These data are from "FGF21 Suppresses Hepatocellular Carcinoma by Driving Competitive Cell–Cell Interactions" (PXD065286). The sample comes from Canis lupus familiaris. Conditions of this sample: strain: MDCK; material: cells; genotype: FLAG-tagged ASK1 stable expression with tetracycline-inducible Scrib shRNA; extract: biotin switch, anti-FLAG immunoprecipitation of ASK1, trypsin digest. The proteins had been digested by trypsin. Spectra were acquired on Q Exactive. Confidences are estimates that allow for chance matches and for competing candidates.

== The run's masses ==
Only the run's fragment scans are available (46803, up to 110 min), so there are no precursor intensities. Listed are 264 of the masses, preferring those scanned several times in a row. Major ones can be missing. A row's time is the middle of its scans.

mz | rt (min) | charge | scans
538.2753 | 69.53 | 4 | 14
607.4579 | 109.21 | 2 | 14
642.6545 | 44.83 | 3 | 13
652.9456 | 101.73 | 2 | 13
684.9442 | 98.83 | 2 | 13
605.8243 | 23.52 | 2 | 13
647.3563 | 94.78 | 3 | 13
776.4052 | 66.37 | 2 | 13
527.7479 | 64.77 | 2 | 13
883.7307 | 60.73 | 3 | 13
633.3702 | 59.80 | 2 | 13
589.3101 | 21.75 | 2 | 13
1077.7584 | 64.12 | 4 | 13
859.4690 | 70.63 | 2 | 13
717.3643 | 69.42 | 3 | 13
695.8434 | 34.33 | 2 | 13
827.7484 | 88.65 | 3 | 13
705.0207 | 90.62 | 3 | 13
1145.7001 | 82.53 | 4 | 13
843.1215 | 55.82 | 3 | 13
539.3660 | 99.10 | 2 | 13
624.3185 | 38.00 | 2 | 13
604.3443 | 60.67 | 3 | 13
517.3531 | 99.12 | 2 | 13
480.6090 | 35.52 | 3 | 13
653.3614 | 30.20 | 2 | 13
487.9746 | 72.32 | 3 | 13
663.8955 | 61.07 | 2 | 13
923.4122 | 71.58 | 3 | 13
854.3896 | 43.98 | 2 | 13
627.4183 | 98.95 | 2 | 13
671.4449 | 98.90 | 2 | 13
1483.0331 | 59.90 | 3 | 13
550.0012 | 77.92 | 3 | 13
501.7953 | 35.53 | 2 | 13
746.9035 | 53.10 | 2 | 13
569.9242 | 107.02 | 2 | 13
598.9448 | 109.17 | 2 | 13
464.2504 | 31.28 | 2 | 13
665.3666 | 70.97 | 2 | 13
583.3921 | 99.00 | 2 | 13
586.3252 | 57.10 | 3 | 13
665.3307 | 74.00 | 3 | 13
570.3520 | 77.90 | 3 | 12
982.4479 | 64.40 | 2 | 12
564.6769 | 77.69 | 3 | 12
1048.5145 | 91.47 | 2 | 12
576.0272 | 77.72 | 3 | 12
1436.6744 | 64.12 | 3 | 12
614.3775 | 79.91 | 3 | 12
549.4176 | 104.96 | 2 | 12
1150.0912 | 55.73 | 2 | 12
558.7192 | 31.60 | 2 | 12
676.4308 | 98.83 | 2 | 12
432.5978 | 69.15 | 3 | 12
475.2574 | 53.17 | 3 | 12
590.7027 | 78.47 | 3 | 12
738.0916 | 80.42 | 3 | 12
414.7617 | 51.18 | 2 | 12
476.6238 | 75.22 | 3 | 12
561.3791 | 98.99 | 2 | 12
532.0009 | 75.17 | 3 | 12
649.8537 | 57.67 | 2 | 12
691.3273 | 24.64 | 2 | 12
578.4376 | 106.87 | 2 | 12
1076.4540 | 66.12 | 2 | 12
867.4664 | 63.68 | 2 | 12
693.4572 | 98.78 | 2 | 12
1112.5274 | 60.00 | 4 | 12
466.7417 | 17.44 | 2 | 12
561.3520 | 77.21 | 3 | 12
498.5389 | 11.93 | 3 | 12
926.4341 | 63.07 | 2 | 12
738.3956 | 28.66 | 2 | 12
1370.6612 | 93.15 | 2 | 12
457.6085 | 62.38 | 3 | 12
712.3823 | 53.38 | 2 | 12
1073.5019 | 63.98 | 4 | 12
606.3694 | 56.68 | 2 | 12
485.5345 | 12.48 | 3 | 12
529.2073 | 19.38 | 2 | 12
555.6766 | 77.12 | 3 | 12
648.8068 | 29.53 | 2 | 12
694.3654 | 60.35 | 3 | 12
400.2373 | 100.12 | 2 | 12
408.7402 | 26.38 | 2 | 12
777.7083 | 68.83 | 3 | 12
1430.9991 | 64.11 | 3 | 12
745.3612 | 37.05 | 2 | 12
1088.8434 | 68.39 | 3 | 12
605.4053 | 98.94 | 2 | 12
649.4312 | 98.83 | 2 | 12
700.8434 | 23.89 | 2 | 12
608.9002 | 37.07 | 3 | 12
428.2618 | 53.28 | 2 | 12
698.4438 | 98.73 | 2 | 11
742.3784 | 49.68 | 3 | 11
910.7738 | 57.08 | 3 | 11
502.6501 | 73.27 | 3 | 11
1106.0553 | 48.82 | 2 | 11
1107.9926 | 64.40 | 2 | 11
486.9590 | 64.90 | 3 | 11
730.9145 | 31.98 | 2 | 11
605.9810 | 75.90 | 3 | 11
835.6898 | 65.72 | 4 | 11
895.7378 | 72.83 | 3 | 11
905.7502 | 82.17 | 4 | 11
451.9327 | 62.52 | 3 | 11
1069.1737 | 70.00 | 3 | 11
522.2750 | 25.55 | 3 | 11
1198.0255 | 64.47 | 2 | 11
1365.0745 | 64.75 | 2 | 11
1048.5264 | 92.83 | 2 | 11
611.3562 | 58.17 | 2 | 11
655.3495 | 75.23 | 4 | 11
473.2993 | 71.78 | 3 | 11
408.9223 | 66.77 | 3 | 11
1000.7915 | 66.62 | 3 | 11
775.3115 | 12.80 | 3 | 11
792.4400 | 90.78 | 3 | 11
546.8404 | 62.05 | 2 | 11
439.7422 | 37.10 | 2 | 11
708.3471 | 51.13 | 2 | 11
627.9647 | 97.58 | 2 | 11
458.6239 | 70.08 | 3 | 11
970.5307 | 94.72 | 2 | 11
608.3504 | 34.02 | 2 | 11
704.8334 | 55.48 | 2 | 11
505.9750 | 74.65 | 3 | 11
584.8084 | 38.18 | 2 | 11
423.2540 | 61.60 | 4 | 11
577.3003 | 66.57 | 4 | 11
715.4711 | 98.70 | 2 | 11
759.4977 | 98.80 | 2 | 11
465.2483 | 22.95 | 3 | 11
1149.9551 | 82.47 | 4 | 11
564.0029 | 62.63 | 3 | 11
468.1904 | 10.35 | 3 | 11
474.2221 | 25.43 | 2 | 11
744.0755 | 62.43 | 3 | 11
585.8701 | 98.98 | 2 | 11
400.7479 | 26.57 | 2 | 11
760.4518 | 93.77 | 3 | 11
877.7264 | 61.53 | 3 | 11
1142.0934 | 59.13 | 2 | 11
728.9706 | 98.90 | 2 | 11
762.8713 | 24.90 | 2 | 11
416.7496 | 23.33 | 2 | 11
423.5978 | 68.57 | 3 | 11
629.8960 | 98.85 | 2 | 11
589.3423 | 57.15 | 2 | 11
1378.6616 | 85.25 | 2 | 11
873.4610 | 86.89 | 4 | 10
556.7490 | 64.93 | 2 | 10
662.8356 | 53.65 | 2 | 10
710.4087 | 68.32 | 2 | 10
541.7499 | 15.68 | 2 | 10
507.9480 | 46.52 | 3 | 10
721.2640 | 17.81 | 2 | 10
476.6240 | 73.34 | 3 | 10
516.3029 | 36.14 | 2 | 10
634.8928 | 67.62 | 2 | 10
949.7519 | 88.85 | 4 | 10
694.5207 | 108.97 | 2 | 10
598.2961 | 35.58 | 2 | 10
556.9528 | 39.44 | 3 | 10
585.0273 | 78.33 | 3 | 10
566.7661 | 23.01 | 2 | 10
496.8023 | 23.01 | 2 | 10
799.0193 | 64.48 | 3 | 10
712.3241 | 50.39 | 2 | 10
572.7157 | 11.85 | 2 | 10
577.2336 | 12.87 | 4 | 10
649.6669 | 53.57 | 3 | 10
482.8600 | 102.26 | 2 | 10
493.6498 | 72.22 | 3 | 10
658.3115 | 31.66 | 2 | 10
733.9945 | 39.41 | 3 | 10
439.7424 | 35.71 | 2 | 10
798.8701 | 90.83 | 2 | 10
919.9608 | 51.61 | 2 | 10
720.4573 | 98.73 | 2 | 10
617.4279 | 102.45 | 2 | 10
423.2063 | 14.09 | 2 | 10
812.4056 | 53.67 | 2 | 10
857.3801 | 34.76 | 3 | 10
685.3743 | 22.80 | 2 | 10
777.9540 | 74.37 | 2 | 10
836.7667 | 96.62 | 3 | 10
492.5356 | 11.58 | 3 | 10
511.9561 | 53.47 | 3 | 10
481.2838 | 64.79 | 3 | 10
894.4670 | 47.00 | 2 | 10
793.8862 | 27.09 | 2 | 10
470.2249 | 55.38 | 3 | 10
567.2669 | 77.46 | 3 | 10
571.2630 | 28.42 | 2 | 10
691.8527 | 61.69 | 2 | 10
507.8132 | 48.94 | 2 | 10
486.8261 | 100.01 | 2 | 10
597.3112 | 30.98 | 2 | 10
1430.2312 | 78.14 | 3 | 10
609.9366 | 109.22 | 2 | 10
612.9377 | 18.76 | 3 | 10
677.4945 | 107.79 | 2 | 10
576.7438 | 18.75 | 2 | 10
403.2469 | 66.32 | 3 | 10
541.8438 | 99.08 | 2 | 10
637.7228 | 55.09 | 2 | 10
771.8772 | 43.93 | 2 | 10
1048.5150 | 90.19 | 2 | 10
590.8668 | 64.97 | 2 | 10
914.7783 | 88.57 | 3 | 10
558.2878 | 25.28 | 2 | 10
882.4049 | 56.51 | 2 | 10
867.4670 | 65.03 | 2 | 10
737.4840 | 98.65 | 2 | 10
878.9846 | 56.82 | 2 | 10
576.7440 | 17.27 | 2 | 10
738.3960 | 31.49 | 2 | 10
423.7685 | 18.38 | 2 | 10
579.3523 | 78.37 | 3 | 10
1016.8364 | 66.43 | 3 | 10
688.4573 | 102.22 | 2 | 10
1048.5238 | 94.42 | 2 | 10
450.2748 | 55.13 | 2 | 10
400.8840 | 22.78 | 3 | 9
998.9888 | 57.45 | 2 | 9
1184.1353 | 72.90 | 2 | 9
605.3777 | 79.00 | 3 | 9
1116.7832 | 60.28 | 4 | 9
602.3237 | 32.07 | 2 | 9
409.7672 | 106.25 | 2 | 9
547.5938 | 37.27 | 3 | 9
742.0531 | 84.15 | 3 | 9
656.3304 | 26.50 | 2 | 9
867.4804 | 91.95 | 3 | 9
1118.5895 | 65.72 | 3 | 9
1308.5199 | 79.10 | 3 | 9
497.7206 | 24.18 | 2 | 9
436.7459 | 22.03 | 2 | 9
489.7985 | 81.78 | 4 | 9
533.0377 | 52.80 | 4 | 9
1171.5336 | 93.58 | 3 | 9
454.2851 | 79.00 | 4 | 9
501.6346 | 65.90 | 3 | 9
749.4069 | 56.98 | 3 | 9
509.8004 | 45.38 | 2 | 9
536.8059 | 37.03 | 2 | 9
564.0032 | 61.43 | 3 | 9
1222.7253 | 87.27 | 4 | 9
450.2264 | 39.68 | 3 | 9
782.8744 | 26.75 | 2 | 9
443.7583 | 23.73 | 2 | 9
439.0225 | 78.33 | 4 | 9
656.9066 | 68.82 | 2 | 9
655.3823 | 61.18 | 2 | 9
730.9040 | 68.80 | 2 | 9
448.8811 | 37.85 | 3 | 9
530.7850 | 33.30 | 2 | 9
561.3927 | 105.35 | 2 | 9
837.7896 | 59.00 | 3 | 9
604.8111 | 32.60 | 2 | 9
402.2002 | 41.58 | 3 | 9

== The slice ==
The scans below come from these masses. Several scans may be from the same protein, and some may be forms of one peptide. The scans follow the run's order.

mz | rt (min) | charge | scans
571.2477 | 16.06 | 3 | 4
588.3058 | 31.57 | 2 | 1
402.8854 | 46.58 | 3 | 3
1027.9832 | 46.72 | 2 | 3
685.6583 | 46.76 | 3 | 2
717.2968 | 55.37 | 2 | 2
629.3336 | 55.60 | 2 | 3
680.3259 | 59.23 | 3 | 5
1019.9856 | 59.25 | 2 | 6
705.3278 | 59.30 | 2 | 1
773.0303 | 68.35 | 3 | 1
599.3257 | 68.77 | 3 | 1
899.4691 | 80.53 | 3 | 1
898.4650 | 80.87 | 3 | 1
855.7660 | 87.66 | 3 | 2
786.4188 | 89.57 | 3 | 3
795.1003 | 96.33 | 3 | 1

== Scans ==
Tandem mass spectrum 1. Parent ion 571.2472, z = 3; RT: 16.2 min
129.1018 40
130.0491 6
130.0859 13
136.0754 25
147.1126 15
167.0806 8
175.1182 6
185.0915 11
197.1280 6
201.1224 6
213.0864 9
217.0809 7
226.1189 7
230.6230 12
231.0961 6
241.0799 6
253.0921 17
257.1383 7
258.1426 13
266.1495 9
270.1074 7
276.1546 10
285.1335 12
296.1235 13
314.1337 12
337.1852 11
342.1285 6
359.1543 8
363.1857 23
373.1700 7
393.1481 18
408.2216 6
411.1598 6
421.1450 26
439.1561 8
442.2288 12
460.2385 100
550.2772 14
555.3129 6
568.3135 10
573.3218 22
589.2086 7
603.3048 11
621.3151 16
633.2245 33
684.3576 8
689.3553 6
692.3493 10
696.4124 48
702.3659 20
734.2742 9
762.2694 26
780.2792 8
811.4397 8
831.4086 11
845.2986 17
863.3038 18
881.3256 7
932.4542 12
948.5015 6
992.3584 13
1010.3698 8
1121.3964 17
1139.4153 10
Labelled peaks:
mz,ion
147.1126,y1
276.1546,y2
363.1857,y3
460.2385,y4
230.6230,y4 2+
573.3218,y5
702.3659,y6
831.4086,y7
932.4542,y8
439.1561,b4
780.2792,b7
881.3256,b8
1010.3698,b9
1139.4153,b10
129.1018,y1-H2O
130.0859,y1-NH3
258.1426,y2-H2O
442.2288,y4-H2O
555.3129,y5-H2O
684.3576,y6-H2O
421.1450,b4-H2O
633.2245,b6-H2O
762.2694,b7-H2O
992.3584,b9-H2O
1121.3964,b10-H2O
411.1598,a4
167.0806,int. PS-H2O
185.0915,int. PS
213.0864,int. PD
217.0809,int. SE
231.0961,int. ET
253.0921,int. DH
296.1235,int. PSE-H2O
314.1337,int. PSE
342.1285,int. PDE
Plausible peptides:
1) EGDHPDETEELPSEK 99%

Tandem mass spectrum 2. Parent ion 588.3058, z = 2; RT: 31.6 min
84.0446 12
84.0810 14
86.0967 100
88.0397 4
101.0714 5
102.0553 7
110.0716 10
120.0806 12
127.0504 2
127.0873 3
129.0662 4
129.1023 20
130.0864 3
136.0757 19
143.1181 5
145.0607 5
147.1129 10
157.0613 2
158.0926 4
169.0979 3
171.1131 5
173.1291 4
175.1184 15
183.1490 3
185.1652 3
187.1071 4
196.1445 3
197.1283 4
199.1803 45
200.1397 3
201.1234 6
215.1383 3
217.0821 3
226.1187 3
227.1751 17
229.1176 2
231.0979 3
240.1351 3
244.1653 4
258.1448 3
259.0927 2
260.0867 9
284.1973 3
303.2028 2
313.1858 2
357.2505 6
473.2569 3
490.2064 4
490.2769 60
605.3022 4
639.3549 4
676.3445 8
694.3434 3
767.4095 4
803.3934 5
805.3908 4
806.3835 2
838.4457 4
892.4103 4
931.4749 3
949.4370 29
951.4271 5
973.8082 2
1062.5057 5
Labelled peaks:
mz,ion
175.1184,y1
490.2769,y4
605.3022,y5
676.3445,y6
805.3908,y7
892.4103,y8
949.4370,y9
1062.5057,y10
227.1751,b2
284.1973,b3
158.0926,y1-NH3
473.2569,y4-NH3
199.1803,a2
127.0504,int. GS-H2O
143.1181,int. LG-CO
145.0607,int. GS
169.0979,int. PA
171.1131,int. LG
217.0821,int. SE
240.1351,int. LGS-H2O
258.1448,int. LGS
84.0446,imm E-H2O
86.0967,imm L/I
88.0397,imm D
102.0553,imm E
120.0806,imm F
Plausible peptides:
1) ILGSEADPAFR 99%

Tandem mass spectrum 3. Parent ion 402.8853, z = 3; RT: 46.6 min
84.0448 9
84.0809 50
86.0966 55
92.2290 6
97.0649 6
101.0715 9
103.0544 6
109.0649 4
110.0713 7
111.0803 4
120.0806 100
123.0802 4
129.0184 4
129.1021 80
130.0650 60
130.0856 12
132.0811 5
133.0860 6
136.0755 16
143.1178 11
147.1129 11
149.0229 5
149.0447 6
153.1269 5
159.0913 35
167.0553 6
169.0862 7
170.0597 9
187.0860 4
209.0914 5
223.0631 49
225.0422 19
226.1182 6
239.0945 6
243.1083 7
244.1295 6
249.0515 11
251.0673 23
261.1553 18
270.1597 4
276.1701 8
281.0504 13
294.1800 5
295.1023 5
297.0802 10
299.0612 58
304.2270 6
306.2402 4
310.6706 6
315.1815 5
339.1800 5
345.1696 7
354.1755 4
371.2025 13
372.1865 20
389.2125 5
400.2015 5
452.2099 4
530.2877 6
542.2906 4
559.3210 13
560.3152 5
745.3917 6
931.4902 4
Labelled peaks:
mz,ion
147.1129,y1
261.1553,y2
389.2125,y3
559.3210,y5
745.3917,y6
931.4902,y7
530.2877,y8 2+
276.1701,b2
129.1021,y1-H2O
130.0856,y1-NH3
244.1295,y2-NH3
371.2025,y3-H2O
372.1865,y3-NH3
542.2906,y5-NH3
84.0448,imm Q-NH3
84.0809,imm K-NH3
86.0966,imm L/I
101.0715,imm Q
120.0806,imm F
159.0913,imm W
Plausible peptides:
1) FKWWGLQNK 99%

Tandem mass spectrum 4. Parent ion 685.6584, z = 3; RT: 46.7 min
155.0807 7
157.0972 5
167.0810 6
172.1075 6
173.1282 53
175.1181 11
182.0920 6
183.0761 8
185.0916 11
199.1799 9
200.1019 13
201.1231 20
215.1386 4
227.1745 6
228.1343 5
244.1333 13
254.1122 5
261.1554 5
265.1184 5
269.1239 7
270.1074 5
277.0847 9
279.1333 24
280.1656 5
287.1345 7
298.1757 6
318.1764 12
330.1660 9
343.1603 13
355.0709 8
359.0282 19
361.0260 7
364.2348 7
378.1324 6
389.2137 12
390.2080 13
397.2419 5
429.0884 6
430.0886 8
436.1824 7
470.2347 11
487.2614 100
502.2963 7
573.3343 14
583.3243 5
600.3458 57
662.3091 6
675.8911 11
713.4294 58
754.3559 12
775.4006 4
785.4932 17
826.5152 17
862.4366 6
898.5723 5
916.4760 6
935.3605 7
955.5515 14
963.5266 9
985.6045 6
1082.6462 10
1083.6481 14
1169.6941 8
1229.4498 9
Labelled peaks:
mz,ion
175.1181,y1
390.2080,y4
487.2614,y5
244.1333,y5 2+
600.3458,y6
713.4294,y7
826.5152,y8
955.5515,y9
201.1231,b2
330.1660,b3
1229.4498,b10
470.2347,y5-NH3
583.3243,y6-NH3
935.3605,b8-H2O
173.1282,a2
157.0972,int. PS-CO
167.0810,int. PS-H2O
185.0916,int. PS
199.1799,int. LI-CO
227.1745,int. LI
277.0847,int. M[Oxidation]E
280.1656,int. LPS-H2O
298.1757,int. LPS
378.1324,int. ETM[Oxidation]
Plausible peptides:
1) TVEYDDETM[Oxidation]ELILPSGAR 99%
Further peaks fit a co-eluting peptide: QASPSIVIALAGNK (2+, m/z 684.90): b2 200.1019, y2 261.1554, b3 287.1345, y3 318.1764, y4 389.2137, y5 502.2963, y6 573.3343, y9 898.5723, y10 985.6045, y12 1169.6941

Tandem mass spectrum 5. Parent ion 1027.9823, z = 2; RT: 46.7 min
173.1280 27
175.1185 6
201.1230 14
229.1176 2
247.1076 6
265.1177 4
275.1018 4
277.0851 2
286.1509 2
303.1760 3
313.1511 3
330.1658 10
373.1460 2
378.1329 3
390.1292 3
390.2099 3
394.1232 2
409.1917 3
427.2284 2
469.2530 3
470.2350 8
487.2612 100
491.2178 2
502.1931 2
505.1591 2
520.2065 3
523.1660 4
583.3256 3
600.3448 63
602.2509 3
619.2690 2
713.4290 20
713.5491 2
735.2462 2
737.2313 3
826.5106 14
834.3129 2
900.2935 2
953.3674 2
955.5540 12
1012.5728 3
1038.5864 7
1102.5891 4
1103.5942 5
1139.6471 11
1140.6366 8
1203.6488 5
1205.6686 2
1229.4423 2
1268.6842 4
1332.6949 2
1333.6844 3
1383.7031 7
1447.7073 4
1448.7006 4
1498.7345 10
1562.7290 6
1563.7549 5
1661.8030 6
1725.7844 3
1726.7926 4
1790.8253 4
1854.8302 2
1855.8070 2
Same neutral mass as scan 4, at another charge and at about the same time. Recurring here: scan 4's b10, y1, y4, y5, y6, y7, y8 and y9.
Labelled peaks:
mz,ion
175.1185,y1
303.1760,y3
390.2099,y4
487.2612,y5
600.3448,y6
713.4290,y7
826.5106,y8
955.5540,y9
1102.5891,y10
1203.6488,y11
1332.6949,y12
1447.7073,y13
1562.7290,y14
1725.7844,y15
1854.8302,y16
201.1230,b2
330.1658,b3
953.3674,b8
1229.4423,b10
286.1509,y3-NH3
469.2530,y5-H2O
470.2350,y5-NH3
583.3256,y6-NH3
1038.5864,y10-CH4SO
1268.6842,y12-CH4SO
1383.7031,y13-CH4SO
1498.7345,y14-CH4SO
1661.8030,y15-CH4SO
834.3129,b7-H2O
173.1280,a2
229.1176,int. VE
277.0851,int. M[Oxidation]E
313.1511,int. PSGA
378.1329,int. ETM[Oxidation]
394.1232,int. YDD
491.2178,int. TM[Oxidation]EL
523.1660,int. EYDD
1103.5942,y10 isotope
1448.7006,y13 isotope
1726.7926,y15 isotope
Plausible peptides:
1) TVEYDDETM[Oxidation]ELILPSGAR 99%

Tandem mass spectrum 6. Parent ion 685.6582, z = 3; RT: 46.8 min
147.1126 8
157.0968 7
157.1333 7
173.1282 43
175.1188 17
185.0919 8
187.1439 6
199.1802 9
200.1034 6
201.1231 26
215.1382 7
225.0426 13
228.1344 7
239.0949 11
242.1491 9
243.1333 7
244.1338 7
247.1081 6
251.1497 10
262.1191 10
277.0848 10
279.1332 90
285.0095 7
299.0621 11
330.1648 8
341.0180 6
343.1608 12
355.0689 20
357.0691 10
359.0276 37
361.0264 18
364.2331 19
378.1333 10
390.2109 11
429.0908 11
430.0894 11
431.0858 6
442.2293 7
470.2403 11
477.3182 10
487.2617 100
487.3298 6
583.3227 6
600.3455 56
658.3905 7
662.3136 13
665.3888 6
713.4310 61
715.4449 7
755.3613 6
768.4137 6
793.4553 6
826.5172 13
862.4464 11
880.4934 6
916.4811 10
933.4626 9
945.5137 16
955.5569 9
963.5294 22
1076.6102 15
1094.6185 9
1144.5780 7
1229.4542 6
Same precursor as scan 4 and at about the same time. The peaks in common include that scan's y1, y4, y5, y5 2+, y6, y7, y8 and y9.
Labelled peaks:
mz,ion
175.1188,y1
390.2109,y4
487.2617,y5
244.1338,y5 2+
600.3455,y6
713.4310,y7
826.5172,y8
955.5569,y9
201.1231,b2
330.1648,b3
1229.4542,b10
470.2403,y5-NH3
583.3227,y6-NH3
173.1282,a2
378.1333,int. ETM[Oxidation]
Plausible peptides:
1) TVEYDDETM[Oxidation]ELILPSGAR 99%

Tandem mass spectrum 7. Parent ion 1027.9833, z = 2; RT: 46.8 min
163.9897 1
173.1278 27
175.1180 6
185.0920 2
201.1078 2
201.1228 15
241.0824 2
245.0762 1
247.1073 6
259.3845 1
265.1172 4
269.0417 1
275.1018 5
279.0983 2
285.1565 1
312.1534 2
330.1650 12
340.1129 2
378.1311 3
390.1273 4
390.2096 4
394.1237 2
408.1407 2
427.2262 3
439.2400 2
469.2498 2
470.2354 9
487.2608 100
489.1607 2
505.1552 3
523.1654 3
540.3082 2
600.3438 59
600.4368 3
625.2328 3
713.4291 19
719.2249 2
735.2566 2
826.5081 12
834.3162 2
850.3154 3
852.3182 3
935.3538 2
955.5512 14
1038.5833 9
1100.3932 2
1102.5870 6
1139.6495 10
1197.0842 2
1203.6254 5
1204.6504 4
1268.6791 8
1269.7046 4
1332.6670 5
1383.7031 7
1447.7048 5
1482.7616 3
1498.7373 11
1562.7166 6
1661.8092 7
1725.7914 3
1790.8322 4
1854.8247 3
Same neutral mass as scan 6, in a different charge state and at about the same time. Shared peaks include scan 6's b3, y1, y4, y5, y6, y7, y8 and y9.
Labelled peaks:
mz,ion
175.1180,y1
390.2096,y4
487.2608,y5
600.3438,y6
713.4291,y7
826.5081,y8
955.5512,y9
1102.5870,y10
1203.6254,y11
1332.6670,y12
1447.7048,y13
1562.7166,y14
1725.7914,y15
1854.8247,y16
201.1228,b2
330.1650,b3
852.3182,b7
1100.3932,b9
469.2498,y5-H2O
470.2354,y5-NH3
1038.5833,y10-CH4SO
1268.6791,y12-CH4SO
1383.7031,y13-CH4SO
1498.7373,y14-CH4SO
1790.8322,y16-CH4SO
312.1534,b3-H2O
834.3162,b7-H2O
935.3538,b8-H2O
173.1278,a2
185.0920,int. PS
245.0762,int. DE
279.0983,int. YD
378.1311,int. ETM[Oxidation]
390.1273,int. EYD-H2O
394.1237,int. YDD
408.1407,int. EYD
523.1654,int. EYDD
Plausible peptides:
1) TVEYDDETM[Oxidation]ELILPSGAR 99%

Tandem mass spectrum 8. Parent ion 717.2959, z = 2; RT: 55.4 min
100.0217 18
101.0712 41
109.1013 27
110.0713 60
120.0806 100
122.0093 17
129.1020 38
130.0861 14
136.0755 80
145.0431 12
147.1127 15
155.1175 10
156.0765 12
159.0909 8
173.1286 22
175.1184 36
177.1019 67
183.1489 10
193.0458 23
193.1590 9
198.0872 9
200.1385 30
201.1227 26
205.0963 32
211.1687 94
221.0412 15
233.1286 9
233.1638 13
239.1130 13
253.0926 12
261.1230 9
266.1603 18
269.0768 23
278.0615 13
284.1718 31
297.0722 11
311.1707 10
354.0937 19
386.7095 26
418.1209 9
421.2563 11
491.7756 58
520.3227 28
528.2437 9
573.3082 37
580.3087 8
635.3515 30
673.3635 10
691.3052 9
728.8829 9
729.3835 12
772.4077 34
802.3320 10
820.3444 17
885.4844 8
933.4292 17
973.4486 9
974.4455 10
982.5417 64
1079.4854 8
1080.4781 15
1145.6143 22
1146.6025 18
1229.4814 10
Labelled peaks:
mz,ion
147.1127,y1
284.1718,y2
528.2437,y4
691.3052,y5
820.3444,y6
933.4292,y7
1229.4814,y9
205.0963,b2
354.0937,b3
129.1020,y1-H2O
130.0861,y1-NH3
266.1603,y2-H2O
802.3320,y6-H2O
177.1019,a2
110.0713,imm H
120.0806,imm F
136.0755,imm Y
Plausible peptides:
1) GFC[+45.9877]FLEYEDHK 90%

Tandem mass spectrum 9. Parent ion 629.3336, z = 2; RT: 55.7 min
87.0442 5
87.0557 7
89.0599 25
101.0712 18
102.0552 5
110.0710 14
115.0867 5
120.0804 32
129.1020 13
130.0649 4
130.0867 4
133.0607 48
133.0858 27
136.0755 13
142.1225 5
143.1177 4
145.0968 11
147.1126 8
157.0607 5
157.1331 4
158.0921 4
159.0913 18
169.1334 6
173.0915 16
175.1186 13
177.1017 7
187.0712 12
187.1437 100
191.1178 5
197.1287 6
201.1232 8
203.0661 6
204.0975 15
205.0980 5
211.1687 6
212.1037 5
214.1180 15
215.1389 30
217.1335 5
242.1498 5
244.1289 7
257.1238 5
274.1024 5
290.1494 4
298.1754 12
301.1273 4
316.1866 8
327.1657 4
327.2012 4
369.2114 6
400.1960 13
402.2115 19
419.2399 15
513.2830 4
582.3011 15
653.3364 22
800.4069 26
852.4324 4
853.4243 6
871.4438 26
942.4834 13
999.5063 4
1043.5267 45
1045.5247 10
Labelled peaks:
mz,ion
175.1186,y1
419.2399,y3
582.3011,y4
653.3364,y5
800.4069,y6
871.4438,y7
942.4834,y8
1043.5267,y9
215.1389,b2
316.1866,b3
158.0921,y1-NH3
402.2115,y3-NH3
197.1287,b2-H2O
298.1754,b3-H2O
369.2114,b4-H2O
187.1437,a2
145.0968,int. TA-CO
173.0915,int. TA
244.1289,int. TAA
290.1494,int. AAF
120.0804,imm F
136.0755,imm Y
Plausible peptides:
1) TITAAFAYPFR 99%

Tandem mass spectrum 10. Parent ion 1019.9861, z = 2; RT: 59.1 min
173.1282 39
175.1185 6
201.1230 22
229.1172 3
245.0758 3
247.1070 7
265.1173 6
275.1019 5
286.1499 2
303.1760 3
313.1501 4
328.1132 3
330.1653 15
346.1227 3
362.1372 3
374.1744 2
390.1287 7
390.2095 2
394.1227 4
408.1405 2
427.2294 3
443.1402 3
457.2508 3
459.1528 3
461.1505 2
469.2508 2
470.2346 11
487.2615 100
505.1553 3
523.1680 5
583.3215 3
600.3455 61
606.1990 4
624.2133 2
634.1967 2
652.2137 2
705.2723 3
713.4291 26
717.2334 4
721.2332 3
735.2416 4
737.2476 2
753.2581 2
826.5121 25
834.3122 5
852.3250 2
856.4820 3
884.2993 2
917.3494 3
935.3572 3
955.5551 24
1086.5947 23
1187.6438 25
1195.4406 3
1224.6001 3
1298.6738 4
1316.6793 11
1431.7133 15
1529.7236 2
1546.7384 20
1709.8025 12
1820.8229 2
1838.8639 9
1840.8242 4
Relative to scan 5, this peptide measures about 15.99 Da lighter. Recurring here: scan 5's y1, y3, y4, y5, y6, y7, y8 and y9. Moved by the same mass: that scan's y10 to 1086.5947, y11 to 1187.6438, y12 to 1316.6793, y13 to 1431.7133, y14 to 1546.7384.
Labelled peaks:
mz,ion
175.1185,y1
303.1760,y3
390.2095,y4
487.2615,y5
600.3455,y6
713.4291,y7
826.5121,y8
955.5551,y9
1086.5947,y10
1187.6438,y11
1316.6793,y12
1431.7133,y13
1546.7384,y14
1709.8025,y15
201.1230,b2
330.1653,b3
852.3250,b7
286.1499,y3-NH3
469.2508,y5-H2O
470.2346,y5-NH3
583.3215,y6-NH3
1298.6738,y12-H2O
1529.7236,y14-NH3
1820.8229,y16-H2O
705.2723,b6-H2O
834.3122,b7-H2O
935.3572,b8-H2O
1195.4406,b10-H2O
173.1282,a2
229.1172,int. VE
245.0758,int. DE
313.1501,int. PSGA
328.1132,int. DET-H2O
346.1227,int. DET
362.1372,int. ETM
374.1744,int. MEL
390.1287,int. EYD-H2O
394.1227,int. YDD
408.1405,int. EYD
461.1505,int. DDET
523.1680,int. EYDD
Plausible peptides:
1) TVEYDDETMELILPSGAR 99%

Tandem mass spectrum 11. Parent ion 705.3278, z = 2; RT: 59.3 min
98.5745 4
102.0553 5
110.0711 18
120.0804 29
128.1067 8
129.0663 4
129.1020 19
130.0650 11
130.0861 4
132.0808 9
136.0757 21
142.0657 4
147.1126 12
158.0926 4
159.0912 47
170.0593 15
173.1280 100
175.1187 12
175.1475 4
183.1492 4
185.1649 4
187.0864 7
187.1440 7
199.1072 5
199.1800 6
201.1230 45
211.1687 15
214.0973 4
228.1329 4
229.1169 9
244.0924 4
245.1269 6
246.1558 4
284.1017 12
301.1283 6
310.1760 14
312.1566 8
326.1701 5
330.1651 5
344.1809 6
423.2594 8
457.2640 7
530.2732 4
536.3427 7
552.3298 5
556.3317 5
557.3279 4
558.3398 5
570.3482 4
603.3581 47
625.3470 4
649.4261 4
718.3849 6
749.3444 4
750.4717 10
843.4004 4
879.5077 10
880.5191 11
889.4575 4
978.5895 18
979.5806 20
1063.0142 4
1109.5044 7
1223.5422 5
Labelled peaks:
mz,ion
175.1187,y1
246.1558,y2
603.3581,y5
718.3849,y6
301.1283,b2
158.0926,y1-NH3
284.1017,b2-NH3
102.0553,imm E
120.0804,imm F
159.0912,imm W
Plausible peptides:
1) WNEFDDPFLAR 99%

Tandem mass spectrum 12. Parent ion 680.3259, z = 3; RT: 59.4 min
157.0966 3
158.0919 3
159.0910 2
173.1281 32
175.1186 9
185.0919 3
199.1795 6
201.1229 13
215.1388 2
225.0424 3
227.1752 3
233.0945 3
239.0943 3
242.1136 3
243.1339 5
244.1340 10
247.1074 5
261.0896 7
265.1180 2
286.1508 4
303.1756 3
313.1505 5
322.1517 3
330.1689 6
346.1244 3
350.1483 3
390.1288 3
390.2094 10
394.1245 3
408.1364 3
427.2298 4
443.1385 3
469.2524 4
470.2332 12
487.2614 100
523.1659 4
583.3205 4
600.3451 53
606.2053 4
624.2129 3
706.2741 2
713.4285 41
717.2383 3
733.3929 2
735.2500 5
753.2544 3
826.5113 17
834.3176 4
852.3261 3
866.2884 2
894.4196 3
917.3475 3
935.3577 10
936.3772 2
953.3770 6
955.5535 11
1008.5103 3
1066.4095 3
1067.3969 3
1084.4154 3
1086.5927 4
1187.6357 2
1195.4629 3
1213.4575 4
The same neutral mass as scan 10, in a different charge state and at about the same time. Shared peaks include that scan's y4, y5, y6, y7, y8, y9, y10 and y11.
Labelled peaks:
mz,ion
175.1186,y1
303.1756,y3
390.2094,y4
487.2614,y5
244.1340,y5 2+
600.3451,y6
713.4285,y7
826.5113,y8
955.5535,y9
1086.5927,y10
1187.6357,y11
201.1229,b2
330.1689,b3
852.3261,b7
953.3770,b8
1084.4154,b9
1213.4575,b10
158.0919,y1-NH3
286.1508,y3-NH3
469.2524,y5-H2O
470.2332,y5-NH3
583.3205,y6-NH3
834.3176,b7-H2O
935.3577,b8-H2O
1066.4095,b9-H2O
173.1281,a2
157.0966,int. PS-CO
185.0919,int. PS
199.1795,int. LI-CO
215.1388,int. EL-CO
227.1752,int. LI
233.0945,int. TM
242.1136,int. PSG
243.1339,int. EL
261.0896,int. ME
313.1505,int. PSGA
346.1244,int. DET
390.1288,int. EYD-H2O
394.1245,int. YDD
408.1364,int. EYD
523.1659,int. EYDD
Plausible peptides:
1) TVEYDDETMELILPSGAR 99%

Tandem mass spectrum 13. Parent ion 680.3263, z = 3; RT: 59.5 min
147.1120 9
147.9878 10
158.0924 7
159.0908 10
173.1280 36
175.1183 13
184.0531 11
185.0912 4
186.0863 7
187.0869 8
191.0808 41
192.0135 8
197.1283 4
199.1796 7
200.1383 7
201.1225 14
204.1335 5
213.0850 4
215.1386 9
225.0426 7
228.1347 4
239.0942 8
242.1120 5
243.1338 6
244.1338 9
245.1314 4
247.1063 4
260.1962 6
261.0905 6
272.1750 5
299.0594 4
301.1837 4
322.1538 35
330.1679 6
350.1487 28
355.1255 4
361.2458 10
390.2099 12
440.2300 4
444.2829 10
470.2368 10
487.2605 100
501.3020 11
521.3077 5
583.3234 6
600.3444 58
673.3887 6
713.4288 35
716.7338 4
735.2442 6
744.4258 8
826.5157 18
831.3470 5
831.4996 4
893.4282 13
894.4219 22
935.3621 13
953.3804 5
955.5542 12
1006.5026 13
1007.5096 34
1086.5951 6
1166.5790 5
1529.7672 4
The same neutral mass as scan 10, at another charge and at about the same time. The peaks in common include scan 10's y1, y4, y5, y6, y7, y8, y9 and y10.
Labelled peaks:
mz,ion
175.1183,y1
390.2099,y4
487.2605,y5
244.1338,y5 2+
600.3444,y6
713.4288,y7
826.5157,y8
955.5542,y9
1086.5951,y10
201.1225,b2
330.1679,b3
158.0924,y1-NH3
470.2368,y5-NH3
583.3234,y6-NH3
935.3621,b8-H2O
173.1280,a2
185.0912,int. PS
215.1386,int. EL-CO
242.1120,int. PSG
243.1338,int. EL
261.0905,int. ME
Plausible peptides:
1) TVEYDDETMELILPSGAR 99%

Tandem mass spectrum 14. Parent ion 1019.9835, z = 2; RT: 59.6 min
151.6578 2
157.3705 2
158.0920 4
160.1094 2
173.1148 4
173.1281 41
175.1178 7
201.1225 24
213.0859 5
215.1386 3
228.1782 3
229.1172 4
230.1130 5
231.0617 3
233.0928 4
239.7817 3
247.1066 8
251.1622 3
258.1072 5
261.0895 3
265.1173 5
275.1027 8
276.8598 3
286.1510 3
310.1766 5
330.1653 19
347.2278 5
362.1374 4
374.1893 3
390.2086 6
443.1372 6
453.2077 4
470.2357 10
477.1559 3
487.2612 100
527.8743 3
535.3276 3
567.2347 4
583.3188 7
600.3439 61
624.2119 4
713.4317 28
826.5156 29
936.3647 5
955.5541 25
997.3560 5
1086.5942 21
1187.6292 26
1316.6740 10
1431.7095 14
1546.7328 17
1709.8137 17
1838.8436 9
Same neutral mass as scan 12, at another charge and at about the same time. Recurring here: that scan's y1, y4, y5, y6, y7, y8, y9 and y10.
Labelled peaks:
mz,ion
175.1178,y1
390.2086,y4
487.2612,y5
600.3439,y6
713.4317,y7
826.5156,y8
955.5541,y9
1086.5942,y10
1316.6740,y12
1431.7095,y13
1546.7328,y14
1709.8137,y15
1838.8436,y16
201.1225,b2
330.1653,b3
158.0920,y1-NH3
286.1510,y3-NH3
470.2357,y5-NH3
583.3188,y6-NH3
173.1281,a2
229.1172,int. VE
231.0617,int. DD
233.0928,int. TM
261.0895,int. ME
362.1374,int. ETM
Plausible peptides:
1) TVEYDDETMELILPSGAR 99%

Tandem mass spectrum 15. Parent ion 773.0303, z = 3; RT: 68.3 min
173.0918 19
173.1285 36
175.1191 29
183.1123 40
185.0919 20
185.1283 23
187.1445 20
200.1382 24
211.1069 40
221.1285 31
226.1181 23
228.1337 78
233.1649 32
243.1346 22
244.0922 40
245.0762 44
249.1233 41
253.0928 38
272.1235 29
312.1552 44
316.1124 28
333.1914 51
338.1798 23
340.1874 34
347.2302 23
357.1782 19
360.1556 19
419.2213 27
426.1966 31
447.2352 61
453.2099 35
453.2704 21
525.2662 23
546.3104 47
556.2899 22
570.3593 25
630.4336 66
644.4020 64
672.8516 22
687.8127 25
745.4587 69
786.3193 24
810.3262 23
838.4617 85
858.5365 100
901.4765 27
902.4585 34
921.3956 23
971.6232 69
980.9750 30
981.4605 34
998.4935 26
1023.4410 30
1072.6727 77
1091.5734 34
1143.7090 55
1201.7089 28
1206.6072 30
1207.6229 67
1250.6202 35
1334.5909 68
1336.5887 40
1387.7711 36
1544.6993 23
Labelled peaks:
mz,ion
333.1914,y2
447.2352,y3
546.3104,y4
810.3262,y6
1023.4410,y8
1334.5909,y11
980.9750,y17 2+
228.1337,b2
357.1782,b3
211.1069,b2-NH3
200.1382,a2
Plausible peptides:
1) LNEASFLAHPDVNVC[+45.9877]DVNWK 90%

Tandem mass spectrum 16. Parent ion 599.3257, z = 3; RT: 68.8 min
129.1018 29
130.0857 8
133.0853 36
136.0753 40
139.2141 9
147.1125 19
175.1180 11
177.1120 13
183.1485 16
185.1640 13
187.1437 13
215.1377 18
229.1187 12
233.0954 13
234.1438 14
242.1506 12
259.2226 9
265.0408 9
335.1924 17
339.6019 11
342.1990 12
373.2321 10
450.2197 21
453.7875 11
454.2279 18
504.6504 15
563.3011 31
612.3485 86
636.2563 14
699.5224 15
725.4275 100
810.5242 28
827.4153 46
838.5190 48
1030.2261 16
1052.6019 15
Labelled peaks:
mz,ion
147.1125,y1
234.1438,y2
335.1924,y3
450.2197,y4
563.3011,y5
827.4153,y7
612.3485,b5
725.4275,b6
838.5190,b7
129.1018,y1-H2O
130.0857,y1-NH3
1052.6019,b9-H2O
810.5242,a7
229.1187,int. LD
233.0954,int. MT
136.0753,imm Y
Plausible peptides:
1) INRLDLLMTYLDTSK 99%

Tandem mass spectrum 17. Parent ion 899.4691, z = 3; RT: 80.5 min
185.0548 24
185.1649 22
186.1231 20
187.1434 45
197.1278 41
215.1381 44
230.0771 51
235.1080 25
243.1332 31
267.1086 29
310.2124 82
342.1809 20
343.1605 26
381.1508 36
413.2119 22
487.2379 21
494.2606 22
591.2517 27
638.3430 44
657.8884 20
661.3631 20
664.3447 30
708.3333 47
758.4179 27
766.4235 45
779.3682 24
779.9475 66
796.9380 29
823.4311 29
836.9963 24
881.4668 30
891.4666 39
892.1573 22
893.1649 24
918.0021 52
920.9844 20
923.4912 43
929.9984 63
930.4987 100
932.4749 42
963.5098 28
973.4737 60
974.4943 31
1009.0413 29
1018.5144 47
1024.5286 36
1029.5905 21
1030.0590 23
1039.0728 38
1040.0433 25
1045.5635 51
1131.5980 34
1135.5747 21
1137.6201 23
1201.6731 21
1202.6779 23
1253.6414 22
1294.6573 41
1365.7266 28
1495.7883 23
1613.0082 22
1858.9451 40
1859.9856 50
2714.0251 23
Labelled peaks:
mz,ion
638.3430,y5
923.4912,y8
1024.5286,y9
1137.6201,y10
1365.7266,y12
881.4668,y16 2+
1858.9451,y17
929.9984,y17 2+
215.1381,b2
932.4749,b9
920.9844,y17-H2O 2+
197.1278,b2-H2O
310.2124,b3-H2O
187.1434,a2
494.2606,int. PGPLE
930.4987,y17 2+ isotope
Plausible peptides:
1) LTLVC[+45.9877]STAPGPLELDLTGDLESFKK with an M+3 precursor 90%

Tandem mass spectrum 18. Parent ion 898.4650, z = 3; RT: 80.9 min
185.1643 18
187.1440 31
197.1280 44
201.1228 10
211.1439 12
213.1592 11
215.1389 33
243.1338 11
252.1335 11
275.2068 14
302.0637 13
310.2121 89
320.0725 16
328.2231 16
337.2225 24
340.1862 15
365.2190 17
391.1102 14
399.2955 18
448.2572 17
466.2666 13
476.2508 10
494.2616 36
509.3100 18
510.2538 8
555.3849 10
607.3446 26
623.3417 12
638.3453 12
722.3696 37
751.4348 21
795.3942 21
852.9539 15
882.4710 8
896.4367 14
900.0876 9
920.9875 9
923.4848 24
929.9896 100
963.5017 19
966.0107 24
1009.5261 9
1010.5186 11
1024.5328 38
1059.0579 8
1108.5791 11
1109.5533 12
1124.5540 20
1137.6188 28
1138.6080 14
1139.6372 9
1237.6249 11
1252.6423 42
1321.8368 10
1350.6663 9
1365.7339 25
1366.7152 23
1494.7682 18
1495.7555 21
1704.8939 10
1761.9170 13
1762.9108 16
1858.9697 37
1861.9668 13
Labelled peaks:
mz,ion
275.2068,y2
509.3100,y4
638.3453,y5
751.4348,y6
923.4848,y8
1024.5328,y9
1137.6188,y10
1252.6423,y11
1365.7339,y12
1494.7682,y13
1704.8939,y15
852.9539,y15 2+
1761.9170,y16
1858.9697,y17
929.9896,y17 2+
215.1389,b2
328.2231,b3
920.9875,y17-H2O 2+
197.1280,b2-H2O
310.2121,b3-H2O
187.1440,a2
185.1643,int. LV-CO
211.1439,int. PL
213.1592,int. LV
243.1338,int. LE
252.1335,int. PGP
340.1862,int. PLE
365.2190,int. PGPL
494.2616,int. PGPLE
607.3446,int. PGPLEL
1762.9108,y16 isotope
Plausible peptides:
1) LTLVC[+45.9877]STAPGPLELDLTGDLESFKK 90%

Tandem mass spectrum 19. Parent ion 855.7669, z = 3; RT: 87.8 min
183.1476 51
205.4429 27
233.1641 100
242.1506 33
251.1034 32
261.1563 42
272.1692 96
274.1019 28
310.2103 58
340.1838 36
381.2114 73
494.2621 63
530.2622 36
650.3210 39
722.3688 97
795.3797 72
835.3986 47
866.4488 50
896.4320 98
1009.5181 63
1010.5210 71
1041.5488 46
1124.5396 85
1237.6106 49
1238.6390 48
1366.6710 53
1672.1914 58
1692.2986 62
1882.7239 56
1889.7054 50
Against scan 18, this peptide measures about 128.09 Da lighter. Shifted by that mass: scan 18's y4 to 381.2114 (y3 here), y8 to 795.3797 (y7 here), y9 to 896.4320 (y8 here), y10 to 1009.5181 (y9 here), y11 to 1124.5396 (y10 here).
Labelled peaks:
mz,ion
381.2114,y3
795.3797,y7
896.4320,y8
1009.5181,y9
1124.5396,y10
1237.6106,y11
1366.6710,y12
835.3986,b8
310.2103,b3-H2O
274.1019,int. TGD
340.1838,int. PLE
1010.5210,y9 isotope
Plausible peptides:
1) LTLVC[+45.9877]STAPGPLELDLTGDLESFK 90%

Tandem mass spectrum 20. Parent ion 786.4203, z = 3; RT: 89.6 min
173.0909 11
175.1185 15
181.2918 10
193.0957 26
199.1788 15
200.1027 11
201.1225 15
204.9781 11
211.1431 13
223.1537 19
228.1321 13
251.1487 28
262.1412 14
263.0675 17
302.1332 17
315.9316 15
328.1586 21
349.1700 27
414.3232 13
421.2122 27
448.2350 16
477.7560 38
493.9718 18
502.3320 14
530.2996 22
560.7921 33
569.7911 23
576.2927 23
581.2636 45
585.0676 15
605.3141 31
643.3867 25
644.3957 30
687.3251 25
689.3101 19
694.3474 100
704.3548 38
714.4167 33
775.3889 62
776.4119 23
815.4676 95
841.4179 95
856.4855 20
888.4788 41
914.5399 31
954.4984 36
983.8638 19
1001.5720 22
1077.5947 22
Labelled peaks:
mz,ion
262.1412,y2
349.1700,y3
448.2350,y4
576.2927,y5
704.3548,y6
775.3889,y7
888.4788,y8
1001.5720,y9
251.1487,b2
581.2636,b5
694.3474,b6
841.4179,b7
421.2122,b7 2+
954.4984,b8
477.7560,b8 2+
687.3251,y6-NH3
569.7911,b10-H2O 2+
605.3141,b11-H2O 2+
223.1537,a2
173.0909,int. TA
200.1027,int. AQ
228.1321,int. NI
302.1332,int. TAE
328.1586,int. AQQ
Plausible peptides:
1) HITDNIFLTTAEIIAQQVSDK 90%

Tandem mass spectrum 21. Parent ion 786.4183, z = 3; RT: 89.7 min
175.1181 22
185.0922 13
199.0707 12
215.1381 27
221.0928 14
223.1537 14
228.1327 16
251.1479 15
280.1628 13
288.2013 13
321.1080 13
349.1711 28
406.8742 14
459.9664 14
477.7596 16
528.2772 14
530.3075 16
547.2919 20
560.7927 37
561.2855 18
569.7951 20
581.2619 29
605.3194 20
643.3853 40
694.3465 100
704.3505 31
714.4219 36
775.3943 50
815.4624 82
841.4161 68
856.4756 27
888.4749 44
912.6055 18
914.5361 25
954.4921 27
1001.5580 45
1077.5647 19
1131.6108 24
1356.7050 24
The same precursor as scan 20 and at about the same time. Shared peaks include scan 20's b7, b8, b8 2+, y3, y6, y7, y8 and y9.
Labelled peaks:
mz,ion
349.1711,y3
704.3505,y6
775.3943,y7
888.4749,y8
1001.5580,y9
251.1479,b2
581.2619,b5
694.3465,b6
841.4161,b7
954.4921,b8
477.7596,b8 2+
528.2772,b9 2+
1356.7050,b12
569.7951,b10-H2O 2+
605.3194,b11-H2O 2+
223.1537,a2
215.1381,int. IT
228.1327,int. NI
Plausible peptides:
1) HITDNIFLTTAEIIAQQVSDK 99%

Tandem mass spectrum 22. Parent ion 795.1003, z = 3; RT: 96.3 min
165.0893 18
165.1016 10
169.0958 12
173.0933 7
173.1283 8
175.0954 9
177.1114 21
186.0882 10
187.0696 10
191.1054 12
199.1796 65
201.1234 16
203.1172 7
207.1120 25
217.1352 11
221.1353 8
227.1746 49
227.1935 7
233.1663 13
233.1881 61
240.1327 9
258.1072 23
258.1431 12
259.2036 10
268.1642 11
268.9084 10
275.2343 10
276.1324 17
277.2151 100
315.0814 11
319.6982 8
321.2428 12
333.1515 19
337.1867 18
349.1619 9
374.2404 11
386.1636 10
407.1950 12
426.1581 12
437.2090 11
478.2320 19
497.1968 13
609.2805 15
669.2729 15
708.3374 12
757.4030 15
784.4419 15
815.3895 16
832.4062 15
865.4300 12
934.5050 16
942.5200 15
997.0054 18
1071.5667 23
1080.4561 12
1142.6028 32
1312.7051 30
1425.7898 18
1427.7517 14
Labelled peaks:
mz,ion
407.1950,y3
478.2320,y4
609.2805,y5
708.3374,y6
934.5050,y8
1142.6028,y10
1425.7898,y13
784.4419,y15 2+
757.4030,y22 3+
227.1746,b2
374.2404,b3
1071.5667,b11
1312.7051,b14
258.1431,y2-H2O
997.0054,y20-NH3 2+
199.1796,a2
186.0882,int. GAG
258.1072,int. AGE
333.1515,int. FQG
Plausible peptides:
1) ILFQGAGEAALGIAHLIVMAMEK 99%

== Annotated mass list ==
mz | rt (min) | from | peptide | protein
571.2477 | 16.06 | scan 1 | EGDHPDETEELPSEK | ZNF622
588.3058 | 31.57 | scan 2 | ILGSEADPAFR | GPX8
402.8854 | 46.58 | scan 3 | FKWWGLQNK | PITPNA
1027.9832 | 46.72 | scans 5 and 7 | TVEYDDETM[Oxidation]ELILPSGAR | ZNF622
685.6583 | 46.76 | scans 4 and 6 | TVEYDDETM[Oxidation]ELILPSGAR | ZNF622
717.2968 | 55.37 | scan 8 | GFC[+45.9877]FLEYEDHK | RRM domain-containing protein (A0A8C0NMA2)
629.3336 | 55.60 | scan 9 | TITAAFAYPFR | MARVEL domain-containing protein (A0A8C0SL08)
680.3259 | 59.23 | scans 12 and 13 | TVEYDDETMELILPSGAR | ZNF622
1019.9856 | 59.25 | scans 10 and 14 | TVEYDDETMELILPSGAR | ZNF622
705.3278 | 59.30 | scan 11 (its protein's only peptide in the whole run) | WNEFDDPFLAR | TRIP13 (rests on one peptide)
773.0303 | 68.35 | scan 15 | LNEASFLAHPDVNVC[+45.9877]DVNWK | MARVEL domain-containing protein (A0A8C0SL08)
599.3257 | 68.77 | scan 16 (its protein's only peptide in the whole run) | INRLDLLMTYLDTSK | CASP8 (rests on one peptide)
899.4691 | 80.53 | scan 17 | LTLVC[+45.9877]STAPGPLELDLTGDLESFKK with an M+3 precursor | ARHGDIA
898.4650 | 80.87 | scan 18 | LTLVC[+45.9877]STAPGPLELDLTGDLESFKK | ARHGDIA
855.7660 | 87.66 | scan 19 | LTLVC[+45.9877]STAPGPLELDLTGDLESFK | ARHGDIA
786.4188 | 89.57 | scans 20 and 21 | HITDNIFLTTAEIIAQQVSDK | ME1
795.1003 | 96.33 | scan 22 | ILFQGAGEAALGIAHLIVMAMEK | ME1

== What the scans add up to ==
- Scans 1, 4, 5, 6, 7, 10, 12, 13 and 14: 2 peptides of Cytoplasmic 60S subunit biogenesis factor ZNF622 (ZNF622, A0A8P0THT0). These scans cover residues 418-450 of its 579 residues.
- Scans 9 and 15: 2 peptides of MARVEL domain-containing protein (A0A8C0SL08). These scans cover residues 247-277 of its 433 residues.
- Scans 17, 18 and 19: 2 peptides of Rho GDP-dissociation inhibitor 1 (ARHGDIA, A0A8I3RWM1). These scans cover residues 75-99 of its 281 residues.
- Scans 20, 21 and 22: 2 peptides of Malic enzyme (ME1, A0A8C0MKN3). These scans cover residues 297-319 and 472-492 of its 572 residues.